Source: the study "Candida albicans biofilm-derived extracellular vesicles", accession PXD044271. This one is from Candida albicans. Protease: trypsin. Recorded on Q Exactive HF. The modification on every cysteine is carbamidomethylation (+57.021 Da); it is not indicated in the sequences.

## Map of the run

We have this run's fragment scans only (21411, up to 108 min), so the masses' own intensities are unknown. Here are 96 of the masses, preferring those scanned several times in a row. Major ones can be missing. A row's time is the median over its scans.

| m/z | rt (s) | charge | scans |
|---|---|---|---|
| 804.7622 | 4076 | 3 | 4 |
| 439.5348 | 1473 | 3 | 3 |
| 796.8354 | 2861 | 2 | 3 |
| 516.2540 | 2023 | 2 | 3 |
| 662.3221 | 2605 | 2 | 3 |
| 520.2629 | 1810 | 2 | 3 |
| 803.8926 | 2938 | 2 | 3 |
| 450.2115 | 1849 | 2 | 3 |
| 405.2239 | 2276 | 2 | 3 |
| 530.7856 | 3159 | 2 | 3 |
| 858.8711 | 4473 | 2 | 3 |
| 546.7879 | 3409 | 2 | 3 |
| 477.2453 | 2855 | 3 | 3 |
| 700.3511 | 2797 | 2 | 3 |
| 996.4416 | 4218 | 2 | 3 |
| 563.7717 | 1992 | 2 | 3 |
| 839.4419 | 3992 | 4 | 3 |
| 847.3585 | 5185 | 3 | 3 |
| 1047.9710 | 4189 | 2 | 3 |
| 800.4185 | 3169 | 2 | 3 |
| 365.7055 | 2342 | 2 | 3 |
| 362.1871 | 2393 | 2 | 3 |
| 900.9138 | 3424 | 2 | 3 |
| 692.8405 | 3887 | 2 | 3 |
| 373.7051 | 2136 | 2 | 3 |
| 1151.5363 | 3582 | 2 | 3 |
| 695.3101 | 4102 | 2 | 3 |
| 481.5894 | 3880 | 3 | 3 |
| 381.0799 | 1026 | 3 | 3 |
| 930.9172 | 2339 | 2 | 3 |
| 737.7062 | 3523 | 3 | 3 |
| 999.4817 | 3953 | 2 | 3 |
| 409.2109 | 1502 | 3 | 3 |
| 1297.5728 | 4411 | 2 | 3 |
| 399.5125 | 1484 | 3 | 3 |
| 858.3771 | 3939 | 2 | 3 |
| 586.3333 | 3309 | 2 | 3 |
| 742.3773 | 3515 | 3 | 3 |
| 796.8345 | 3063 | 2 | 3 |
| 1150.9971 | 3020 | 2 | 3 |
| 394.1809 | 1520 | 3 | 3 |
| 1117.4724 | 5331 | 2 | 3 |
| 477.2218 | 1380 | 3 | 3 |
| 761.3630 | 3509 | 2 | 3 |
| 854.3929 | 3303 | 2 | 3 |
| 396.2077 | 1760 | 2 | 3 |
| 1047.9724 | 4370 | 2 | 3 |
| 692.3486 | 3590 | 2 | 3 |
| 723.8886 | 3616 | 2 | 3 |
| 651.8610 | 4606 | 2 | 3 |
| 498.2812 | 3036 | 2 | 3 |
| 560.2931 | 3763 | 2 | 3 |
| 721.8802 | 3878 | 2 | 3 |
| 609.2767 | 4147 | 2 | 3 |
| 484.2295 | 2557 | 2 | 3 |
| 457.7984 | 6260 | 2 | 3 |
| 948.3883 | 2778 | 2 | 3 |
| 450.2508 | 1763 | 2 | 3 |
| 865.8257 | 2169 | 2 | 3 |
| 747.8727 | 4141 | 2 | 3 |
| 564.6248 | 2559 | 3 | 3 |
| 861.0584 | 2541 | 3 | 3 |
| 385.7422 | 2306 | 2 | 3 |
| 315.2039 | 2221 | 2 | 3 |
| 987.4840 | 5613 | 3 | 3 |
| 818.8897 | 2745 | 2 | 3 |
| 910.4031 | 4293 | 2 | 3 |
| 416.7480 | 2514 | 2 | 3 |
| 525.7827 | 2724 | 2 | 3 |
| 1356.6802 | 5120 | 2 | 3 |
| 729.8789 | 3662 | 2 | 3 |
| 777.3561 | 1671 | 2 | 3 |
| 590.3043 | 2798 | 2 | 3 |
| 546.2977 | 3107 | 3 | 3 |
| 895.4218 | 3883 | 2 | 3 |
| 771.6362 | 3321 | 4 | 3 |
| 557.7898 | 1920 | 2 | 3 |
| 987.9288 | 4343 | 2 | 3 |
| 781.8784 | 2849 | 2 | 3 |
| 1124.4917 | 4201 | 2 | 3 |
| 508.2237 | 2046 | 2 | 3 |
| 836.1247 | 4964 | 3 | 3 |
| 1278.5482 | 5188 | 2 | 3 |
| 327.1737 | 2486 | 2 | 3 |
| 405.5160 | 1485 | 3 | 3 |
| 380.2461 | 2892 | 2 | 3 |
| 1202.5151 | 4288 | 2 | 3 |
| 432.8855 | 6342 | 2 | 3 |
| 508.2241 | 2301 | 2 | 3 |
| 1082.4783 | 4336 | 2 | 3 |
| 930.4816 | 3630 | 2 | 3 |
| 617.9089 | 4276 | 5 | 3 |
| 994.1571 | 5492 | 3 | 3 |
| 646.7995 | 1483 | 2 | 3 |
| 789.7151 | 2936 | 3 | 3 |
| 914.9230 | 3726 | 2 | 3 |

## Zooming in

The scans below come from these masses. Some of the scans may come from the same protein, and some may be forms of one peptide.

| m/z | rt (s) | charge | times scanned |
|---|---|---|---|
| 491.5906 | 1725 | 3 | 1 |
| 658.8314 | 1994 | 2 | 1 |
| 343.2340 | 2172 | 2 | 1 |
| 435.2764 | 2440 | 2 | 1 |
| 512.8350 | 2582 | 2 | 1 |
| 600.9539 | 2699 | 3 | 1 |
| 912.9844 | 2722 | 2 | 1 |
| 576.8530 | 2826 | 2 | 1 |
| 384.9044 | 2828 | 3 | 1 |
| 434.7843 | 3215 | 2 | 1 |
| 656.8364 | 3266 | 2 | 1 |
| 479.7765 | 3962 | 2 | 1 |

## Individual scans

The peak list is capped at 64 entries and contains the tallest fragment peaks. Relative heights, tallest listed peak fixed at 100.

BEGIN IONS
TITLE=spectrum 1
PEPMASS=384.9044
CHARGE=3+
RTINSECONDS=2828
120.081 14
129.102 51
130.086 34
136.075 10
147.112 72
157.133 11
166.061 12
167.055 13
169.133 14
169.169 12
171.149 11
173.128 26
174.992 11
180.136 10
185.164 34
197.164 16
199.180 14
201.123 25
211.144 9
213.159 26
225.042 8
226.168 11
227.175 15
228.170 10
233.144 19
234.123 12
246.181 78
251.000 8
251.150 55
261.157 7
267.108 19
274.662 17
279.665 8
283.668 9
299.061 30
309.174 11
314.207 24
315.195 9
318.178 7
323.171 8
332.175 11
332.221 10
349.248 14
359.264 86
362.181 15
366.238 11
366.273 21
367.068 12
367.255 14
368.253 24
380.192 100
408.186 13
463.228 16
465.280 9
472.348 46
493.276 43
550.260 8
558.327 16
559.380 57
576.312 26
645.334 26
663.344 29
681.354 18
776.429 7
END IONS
Peak annotations:
m/z 380.19: b3
m/z 359.26: y3
m/z 246.18: y2
m/z 147.11: y1
m/z 559.38: y5
m/z 251.15: b2
m/z 129.10: y1-18
m/z 472.35: y4
m/z 493.28: b4
m/z 185.16: int. IV-28
m/z 130.09: y1-17
m/z 663.34: b6-18
m/z 173.13: int. SL-28
m/z 213.16: int. IV
m/z 576.31: b5-18
m/z 201.12: int. SL
m/z 314.21: int. SLI
m/z 267.11: int. HE
m/z 681.35: b6
m/z 227.18: int. LI
m/z 362.18: b3-18
m/z 199.18: int. LI-28
m/z 332.18: b6-18^2
m/z 180.14: y3^2
m/z 228.17: y2-18
m/z 465.28: a4
m/z 776.43: b7-18
Best candidate: IHELTSLIVK [secure, 99%]

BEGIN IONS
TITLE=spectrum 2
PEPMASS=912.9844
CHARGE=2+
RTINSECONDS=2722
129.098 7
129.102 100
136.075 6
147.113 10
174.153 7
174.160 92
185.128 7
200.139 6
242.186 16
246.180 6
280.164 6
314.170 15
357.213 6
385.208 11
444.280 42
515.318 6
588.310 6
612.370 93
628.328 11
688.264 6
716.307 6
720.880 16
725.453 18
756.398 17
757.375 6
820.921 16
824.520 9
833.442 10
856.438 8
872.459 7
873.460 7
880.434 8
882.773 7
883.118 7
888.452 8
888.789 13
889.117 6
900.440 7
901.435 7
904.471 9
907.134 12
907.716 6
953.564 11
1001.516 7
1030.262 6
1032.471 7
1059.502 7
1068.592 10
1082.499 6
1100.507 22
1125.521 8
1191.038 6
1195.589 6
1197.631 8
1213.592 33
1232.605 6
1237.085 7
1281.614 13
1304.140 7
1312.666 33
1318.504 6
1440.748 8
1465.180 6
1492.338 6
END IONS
Peak annotations:
m/z 129.10: y1-18
m/z 612.37: y6
m/z 444.28: y4
m/z 1312.67: y12
m/z 1213.59: b11
m/z 1100.51: b10
m/z 725.45: y7
m/z 756.40: y14^2
m/z 820.92: y15^2
m/z 720.88: y13^2
m/z 314.17: b3
m/z 953.56: y9
m/z 628.33: b6
m/z 385.21: b4
m/z 147.11: y1
m/z 1068.59: y10
m/z 904.47: precursor-17^2
m/z 824.52: y8
m/z 1440.75: y13
m/z 856.44: y16^2
m/z 1197.63: y11
m/z 185.13: b2
m/z 757.38: b7
m/z 357.21: a4
m/z 200.14: int. AK
m/z 1082.50: b10-18
m/z 246.18: y2
m/z 1195.59: b11-18
m/z 515.32: y5
Best candidate: IAEAKDEDEVIPAPTVK [secure, 99%]

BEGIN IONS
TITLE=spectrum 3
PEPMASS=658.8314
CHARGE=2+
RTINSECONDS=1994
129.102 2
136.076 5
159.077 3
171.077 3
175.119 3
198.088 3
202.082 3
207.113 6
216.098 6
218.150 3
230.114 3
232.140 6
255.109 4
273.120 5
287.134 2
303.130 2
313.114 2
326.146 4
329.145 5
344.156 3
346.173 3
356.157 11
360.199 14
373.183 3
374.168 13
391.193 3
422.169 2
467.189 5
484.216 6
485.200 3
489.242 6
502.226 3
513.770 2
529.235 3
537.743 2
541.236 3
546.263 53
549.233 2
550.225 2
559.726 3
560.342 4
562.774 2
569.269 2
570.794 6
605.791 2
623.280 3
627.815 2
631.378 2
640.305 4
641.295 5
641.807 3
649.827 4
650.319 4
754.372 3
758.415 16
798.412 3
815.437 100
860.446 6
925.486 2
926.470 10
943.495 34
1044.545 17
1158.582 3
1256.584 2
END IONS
Peak annotations:
m/z 815.44: y8
m/z 546.26: y5
m/z 943.50: y9
m/z 1044.55: y10
m/z 758.42: y7
m/z 360.20: y3
m/z 374.17: b4
m/z 356.16: b4-18
m/z 926.47: y9-17
m/z 232.14: y2
m/z 216.10: int. NT
m/z 570.79: y11-18^2
m/z 484.22: b5-18
m/z 489.24: y4
m/z 273.12: b3
m/z 641.30: b7-17
m/z 649.83: precursor-18^2
m/z 326.15: int. NTQ-18
m/z 255.11: b3-18
m/z 650.32: precursor-17^2
m/z 640.31: b7-18
m/z 175.12: y1
m/z 485.20: b5-17
m/z 198.09: int. NT-18
m/z 159.08: b2
m/z 529.24: y5-17
m/z 798.41: y8-17
m/z 1158.58: y11
m/z 754.37: b8-17
m/z 230.11: int. TQ
m/z 541.24: b6-18
m/z 502.23: b5
m/z 344.16: int. NTQ
m/z 202.08: int. SN
m/z 346.17: a4
m/z 925.49: y9-18
m/z 303.13: int. SNT
m/z 513.77: y10-18^2
m/z 287.13: int. TQG
Best candidate: ASNTQGVLGEQGR [secure, 99%]

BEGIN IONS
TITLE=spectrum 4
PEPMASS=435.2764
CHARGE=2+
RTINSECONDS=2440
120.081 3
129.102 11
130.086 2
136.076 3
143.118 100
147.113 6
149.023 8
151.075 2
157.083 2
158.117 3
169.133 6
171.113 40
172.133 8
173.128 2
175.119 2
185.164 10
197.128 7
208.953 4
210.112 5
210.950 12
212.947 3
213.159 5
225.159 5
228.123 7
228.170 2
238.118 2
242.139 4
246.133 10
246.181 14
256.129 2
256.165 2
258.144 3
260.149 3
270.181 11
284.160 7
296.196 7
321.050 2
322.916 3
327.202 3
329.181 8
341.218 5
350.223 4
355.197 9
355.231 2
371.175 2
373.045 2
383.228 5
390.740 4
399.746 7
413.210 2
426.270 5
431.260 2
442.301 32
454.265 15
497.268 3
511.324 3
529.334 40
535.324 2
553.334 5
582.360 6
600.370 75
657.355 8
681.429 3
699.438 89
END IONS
Peak annotations:
m/z 143.12: a2
m/z 699.44: y7
m/z 600.37: y6
m/z 529.33: y5
m/z 171.11: b2
m/z 442.30: y4
m/z 246.18: y2
m/z 270.18: b3
m/z 129.10: y1-18
m/z 185.16: int. IV-28
m/z 355.20: int. VASP
m/z 296.20: int. PVV
m/z 197.13: int. PV
m/z 284.16: int. SPV
m/z 147.11: y1
m/z 169.13: int. PV-28
m/z 582.36: y6-18
m/z 341.22: b4
m/z 213.16: int. IV
m/z 383.23: int. SPVV
m/z 426.27: precursor-18^2
m/z 350.22: y7^2
m/z 681.43: y7-18
m/z 511.32: y5-18
m/z 258.14: int. VAS
m/z 256.17: y5-18^2
m/z 130.09: y1-17
m/z 238.12: int. ASP-18
m/z 256.13: int. ASP
m/z 228.17: y2-18
Best candidate: GIVASPVVK [secure, 99%]

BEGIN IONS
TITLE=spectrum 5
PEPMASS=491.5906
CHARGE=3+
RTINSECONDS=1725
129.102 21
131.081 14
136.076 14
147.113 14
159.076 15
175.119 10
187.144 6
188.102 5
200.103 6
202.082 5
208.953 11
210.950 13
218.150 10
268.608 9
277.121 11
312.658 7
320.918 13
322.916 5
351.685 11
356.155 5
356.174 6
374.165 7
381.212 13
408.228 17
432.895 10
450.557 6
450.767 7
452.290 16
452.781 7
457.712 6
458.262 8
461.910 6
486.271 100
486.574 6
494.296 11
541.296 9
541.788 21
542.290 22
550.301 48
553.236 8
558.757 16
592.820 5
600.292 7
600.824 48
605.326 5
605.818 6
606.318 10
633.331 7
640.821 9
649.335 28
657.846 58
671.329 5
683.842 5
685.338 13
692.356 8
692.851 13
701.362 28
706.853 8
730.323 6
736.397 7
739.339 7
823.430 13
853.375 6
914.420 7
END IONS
Compared with scan 3, the neutral mass is about 156.10 Da heavier. Recurring here: scan 3's b2, b4 and y1.
Peak annotations:
m/z 486.27: y9^2
m/z 657.85: y12^2
m/z 550.30: y10^2
m/z 600.82: y11^2
m/z 701.36: y13^2
m/z 649.34: y12-17^2
m/z 542.29: y10-17^2 13C
m/z 541.79: y10-17^2
m/z 408.23: y7^2
m/z 159.08: b2
m/z 131.08: a2
m/z 685.34: y6-17
m/z 692.85: y13-17^2
m/z 351.69: y6^2
m/z 175.12: y1
m/z 640.82: b13-18^2
m/z 541.30: y10-18^2
m/z 692.36: y13-18^2
m/z 374.17: b4
m/z 202.08: int. SN
m/z 356.16: b4-18
Best candidate: ASNTQGVLGEQGRR [secure, 99%]

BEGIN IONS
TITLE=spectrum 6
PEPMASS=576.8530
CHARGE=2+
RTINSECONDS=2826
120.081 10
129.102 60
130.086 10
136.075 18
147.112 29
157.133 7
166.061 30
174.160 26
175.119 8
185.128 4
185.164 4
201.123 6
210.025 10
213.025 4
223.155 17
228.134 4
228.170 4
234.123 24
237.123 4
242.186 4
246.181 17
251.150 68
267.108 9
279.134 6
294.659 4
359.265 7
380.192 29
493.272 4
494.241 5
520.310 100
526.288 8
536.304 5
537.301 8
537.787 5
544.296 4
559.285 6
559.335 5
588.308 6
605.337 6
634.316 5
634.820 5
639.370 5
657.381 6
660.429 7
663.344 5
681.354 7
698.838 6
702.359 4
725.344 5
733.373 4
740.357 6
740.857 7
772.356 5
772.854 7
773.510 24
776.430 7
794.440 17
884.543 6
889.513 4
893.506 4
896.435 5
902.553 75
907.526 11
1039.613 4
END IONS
Same neutral mass as scan 1, in a different charge state and at about the same time. Recurring here: that scan's b2, b3, b4, b6, y1, y2 and y3.
Peak annotations:
m/z 520.31: y9^2
m/z 902.55: y8
m/z 251.15: b2
m/z 129.10: y1-18
m/z 147.11: y1
m/z 380.19: b3
m/z 773.51: y7
m/z 794.44: b7
m/z 246.18: y2
m/z 223.16: a2
m/z 907.53: b8
m/z 130.09: y1-17
m/z 267.11: int. HE
m/z 776.43: b7-18
m/z 681.35: b6
m/z 660.43: y6
m/z 359.27: y3
m/z 884.54: y8-18
m/z 201.12: int. SL
m/z 663.34: b6-18
m/z 493.27: b4
m/z 889.51: b8-18
m/z 228.17: y2-18
m/z 1039.61: y9
Best candidate: IHELTSLIVK [secure, 99%]

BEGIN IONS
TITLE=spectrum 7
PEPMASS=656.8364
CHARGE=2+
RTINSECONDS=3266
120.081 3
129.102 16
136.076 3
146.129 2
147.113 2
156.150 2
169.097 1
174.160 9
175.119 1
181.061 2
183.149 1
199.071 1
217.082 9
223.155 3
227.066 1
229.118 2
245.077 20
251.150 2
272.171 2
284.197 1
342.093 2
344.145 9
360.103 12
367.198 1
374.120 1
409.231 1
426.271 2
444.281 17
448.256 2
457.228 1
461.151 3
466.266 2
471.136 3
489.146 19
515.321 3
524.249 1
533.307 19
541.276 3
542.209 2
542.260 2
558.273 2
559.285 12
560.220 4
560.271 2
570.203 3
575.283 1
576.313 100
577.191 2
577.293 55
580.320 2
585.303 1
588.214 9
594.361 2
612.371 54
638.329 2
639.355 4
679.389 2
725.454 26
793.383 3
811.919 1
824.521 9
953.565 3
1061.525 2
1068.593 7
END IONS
Compared with scan 2, this peptide measures about 512.30 Da lighter. Recurring here: scan 2's y1, y4, y5, y6, y7, y8, y9 and y10. Moved by the same mass: scan 2's b7 to 245.08 (b2 here), b10 to 588.21 (b5 here).
Peak annotations:
m/z 612.37: y6
m/z 725.45: y7
m/z 245.08: b2
m/z 489.15: b4
m/z 444.28: y4
m/z 129.10: y1-18
m/z 360.10: b3
m/z 344.15: int. DEV
m/z 217.08: a2
m/z 588.21: b5
m/z 824.52: y8
m/z 1068.59: y10
m/z 560.22: a5
m/z 461.15: a4
m/z 953.57: y9
m/z 570.20: b5-18
m/z 515.32: y5
m/z 471.14: b4-18
m/z 342.09: b3-18
m/z 466.27: int. PAPTV
m/z 147.11: y1
m/z 426.27: y4-18
m/z 594.36: y6-18
m/z 229.12: int. EV
m/z 457.23: int. DEVI
m/z 227.07: b2-18
m/z 374.12: int. EDE
m/z 367.20: int. PAPT
m/z 169.10: int. PA
Best candidate: DEDEVIPAPTVK [secure, 99%]

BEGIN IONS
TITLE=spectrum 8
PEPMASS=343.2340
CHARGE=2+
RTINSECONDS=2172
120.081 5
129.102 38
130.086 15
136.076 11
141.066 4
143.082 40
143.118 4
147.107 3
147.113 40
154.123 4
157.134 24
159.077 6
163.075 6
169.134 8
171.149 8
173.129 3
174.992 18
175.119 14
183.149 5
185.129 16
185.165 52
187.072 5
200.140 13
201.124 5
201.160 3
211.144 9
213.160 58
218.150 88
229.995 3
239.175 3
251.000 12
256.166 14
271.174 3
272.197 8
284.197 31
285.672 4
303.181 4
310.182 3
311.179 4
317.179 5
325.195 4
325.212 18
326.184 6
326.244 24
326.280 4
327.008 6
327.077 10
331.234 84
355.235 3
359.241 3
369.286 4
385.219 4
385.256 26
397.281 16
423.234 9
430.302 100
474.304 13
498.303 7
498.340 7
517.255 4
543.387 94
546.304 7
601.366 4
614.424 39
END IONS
Peak annotations:
m/z 430.30: y4
m/z 543.39: y5
m/z 218.15: y2
m/z 331.23: y3
m/z 213.16: int. IV
m/z 185.17: int. IV-28
m/z 143.08: b2
m/z 147.11: y1
m/z 614.42: y6
m/z 129.10: y1-18
m/z 284.20: int. AIV
m/z 157.13: int. AI-28
m/z 326.24: int. IVI
m/z 185.13: int. AI
m/z 397.28: int. AIVI
m/z 130.09: y1-17
m/z 256.17: b3
m/z 200.14: y2-18
m/z 272.20: y5^2
m/z 201.12: y2-17
m/z 355.24: b4
Best candidate: AAIVIAK [secure, 99%]

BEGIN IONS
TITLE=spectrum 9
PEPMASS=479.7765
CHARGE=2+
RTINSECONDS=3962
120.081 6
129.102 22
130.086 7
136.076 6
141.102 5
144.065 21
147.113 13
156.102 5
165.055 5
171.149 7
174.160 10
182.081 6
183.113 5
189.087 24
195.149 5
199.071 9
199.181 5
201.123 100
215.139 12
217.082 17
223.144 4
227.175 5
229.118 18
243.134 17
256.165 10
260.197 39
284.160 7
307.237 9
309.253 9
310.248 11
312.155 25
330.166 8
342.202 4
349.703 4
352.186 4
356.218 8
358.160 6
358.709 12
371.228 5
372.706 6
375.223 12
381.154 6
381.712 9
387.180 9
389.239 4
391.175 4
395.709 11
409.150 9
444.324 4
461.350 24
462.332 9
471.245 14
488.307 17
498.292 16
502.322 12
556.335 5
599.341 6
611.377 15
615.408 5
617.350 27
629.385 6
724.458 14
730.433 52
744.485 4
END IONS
Peak annotations:
m/z 201.12: a2
m/z 730.43: y6
m/z 260.20: y2
m/z 617.35: y5
m/z 129.10: y1-18
m/z 229.12: b2
m/z 488.31: y4
m/z 471.25: b4
m/z 147.11: y1
m/z 375.22: y3
m/z 356.22: int. IIE
m/z 130.09: y1-17
m/z 358.16: int. EID
m/z 599.34: y5-18
m/z 342.20: b3
Best candidate: DIIEIDLK [probable, 95%]

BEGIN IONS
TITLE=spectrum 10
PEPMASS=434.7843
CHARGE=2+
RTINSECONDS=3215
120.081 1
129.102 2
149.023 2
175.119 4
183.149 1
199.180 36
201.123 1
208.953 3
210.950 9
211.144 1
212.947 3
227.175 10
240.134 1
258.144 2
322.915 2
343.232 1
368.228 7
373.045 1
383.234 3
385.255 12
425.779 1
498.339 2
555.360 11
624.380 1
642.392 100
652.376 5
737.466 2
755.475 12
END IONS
Peak annotations:
m/z 642.39: y6
m/z 199.18: a2
m/z 385.26: y3
m/z 755.48: y7
m/z 555.36: y5
m/z 227.18: b2
m/z 368.23: y3-17
m/z 175.12: y1
m/z 737.47: y7-18
m/z 498.34: y4
m/z 258.14: int. LSG
m/z 624.38: y6-18
m/z 211.14: int. LP
m/z 201.12: int. LS
m/z 183.15: int. LP-28
m/z 240.13: int. LSG-18
m/z 425.78: precursor-18^2
Best candidate: LLSGLPIR [secure, 99%]

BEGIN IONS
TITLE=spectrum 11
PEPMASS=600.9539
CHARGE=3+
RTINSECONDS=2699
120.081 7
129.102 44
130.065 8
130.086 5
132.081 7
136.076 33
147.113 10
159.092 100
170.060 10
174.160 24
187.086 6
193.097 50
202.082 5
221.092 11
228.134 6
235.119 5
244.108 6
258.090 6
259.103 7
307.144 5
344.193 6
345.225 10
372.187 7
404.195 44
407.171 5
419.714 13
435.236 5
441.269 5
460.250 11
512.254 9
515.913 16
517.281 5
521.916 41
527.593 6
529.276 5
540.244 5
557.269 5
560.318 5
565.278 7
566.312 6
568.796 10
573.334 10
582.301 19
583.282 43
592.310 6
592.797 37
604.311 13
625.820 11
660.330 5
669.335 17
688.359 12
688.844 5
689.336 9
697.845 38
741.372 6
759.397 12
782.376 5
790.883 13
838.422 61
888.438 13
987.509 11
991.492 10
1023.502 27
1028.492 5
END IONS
Peak annotations:
m/z 159.09: Imm-W
m/z 838.42: y7
m/z 193.10: a2
m/z 129.10: y1-18
m/z 404.20: y3
m/z 697.85: y13^2
m/z 136.08: Imm-Y
m/z 1023.50: y9
m/z 669.34: y12^2
m/z 790.88: y14^2
m/z 419.71: y7^2
m/z 604.31: y5
m/z 221.09: b2
m/z 625.82: y11^2
m/z 568.80: y10^2
m/z 147.11: y1
m/z 689.34: y13-17^2
m/z 512.25: y9^2
m/z 372.19: int. GSNL
m/z 259.10: int. GSN
m/z 527.59: y14^3
m/z 258.09: int. PC
m/z 244.11: int. WG
m/z 741.37: y6
m/z 228.13: int. NL
m/z 782.38: y14-17^2
m/z 235.12: int. PH
m/z 130.09: y1-17
m/z 202.08: int. SN
m/z 307.14: y2
m/z 660.33: y12-18^2
m/z 407.17: b3
m/z 517.28: y4
m/z 688.84: y13-18^2
m/z 435.24: int. PHSL
Best candidate: GYWGSNLGQPHSLPCK [secure, 99%]

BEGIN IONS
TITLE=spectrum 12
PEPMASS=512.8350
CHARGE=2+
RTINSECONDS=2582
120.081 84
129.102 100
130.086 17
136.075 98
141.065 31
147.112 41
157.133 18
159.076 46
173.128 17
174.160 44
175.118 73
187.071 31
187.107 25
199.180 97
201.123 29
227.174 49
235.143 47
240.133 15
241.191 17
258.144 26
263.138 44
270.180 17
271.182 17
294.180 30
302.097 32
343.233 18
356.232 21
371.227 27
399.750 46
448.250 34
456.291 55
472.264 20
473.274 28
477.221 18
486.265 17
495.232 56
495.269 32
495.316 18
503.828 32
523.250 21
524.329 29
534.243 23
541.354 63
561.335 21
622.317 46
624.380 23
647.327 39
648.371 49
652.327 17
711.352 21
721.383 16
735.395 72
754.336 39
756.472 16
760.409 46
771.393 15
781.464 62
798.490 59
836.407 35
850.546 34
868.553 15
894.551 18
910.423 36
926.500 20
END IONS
Compared with scan 10, the neutral mass is about 156.10 Da heavier. Shared peaks include scan 10's b2 and y1. Moved by the same mass: scan 10's y3 to 541.35 (y4 here), y6 to 798.49 (y7 here).
Peak annotations:
m/z 199.18: a2
m/z 175.12: y1
m/z 541.35: y4
m/z 781.46: y7-17
m/z 798.49: y7
m/z 456.29: y8^2
m/z 227.17: b2
m/z 399.75: y7^2
m/z 850.55: b8
m/z 503.83: precursor-18^2
m/z 524.33: y4-17
m/z 371.23: b4
m/z 258.14: int. LSG
m/z 356.23: y6^2
m/z 343.23: a4
m/z 894.55: y8-17
m/z 271.18: y4^2
m/z 240.13: int. LSG-18
Best candidate: LLSGLPIRR [secure, 99%]

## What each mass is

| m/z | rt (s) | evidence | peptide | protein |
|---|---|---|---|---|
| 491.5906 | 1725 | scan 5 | ASNTQGVLGEQGRR | RPS3 |
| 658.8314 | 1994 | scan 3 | ASNTQGVLGEQGR | RPS3 |
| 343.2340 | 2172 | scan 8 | AAIVIAK | RPS21 |
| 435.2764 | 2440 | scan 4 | GIVASPVVK | RPS21 |
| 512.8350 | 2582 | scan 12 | LLSGLPIRR | RPS3 |
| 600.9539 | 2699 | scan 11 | GYWGSNLGQPHSLPCK | RPS21 |
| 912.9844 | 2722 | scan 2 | IAEAKDEDEVIPAPTVK | RPS3 |
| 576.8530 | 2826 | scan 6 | IHELTSLIVK | RPS3 |
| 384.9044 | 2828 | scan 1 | IHELTSLIVK | RPS3 |
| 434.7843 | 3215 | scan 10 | LLSGLPIR | RPS3 |
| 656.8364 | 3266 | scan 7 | DEDEVIPAPTVK | RPS3 |
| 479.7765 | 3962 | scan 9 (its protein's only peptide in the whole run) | DIIEIDLK | CAALFM_C103600WA (rests on one peptide) |

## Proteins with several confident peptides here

- Scans 1, 2, 3, 5, 6, 7, 10 and 12: 7 peptides of Small ribosomal subunit protein uS3 (RPS3, A0A1D8PSV5). These scans cover residues 53-76, 110-118 and 209-225 of its 251 residues.
- Scans 4, 8 and 11: 3 peptides of Small ribosomal subunit protein uS5 (RPS21, Q5A900). These scans cover residues 122-128, 137-152 and 172-180 of its 249 residues.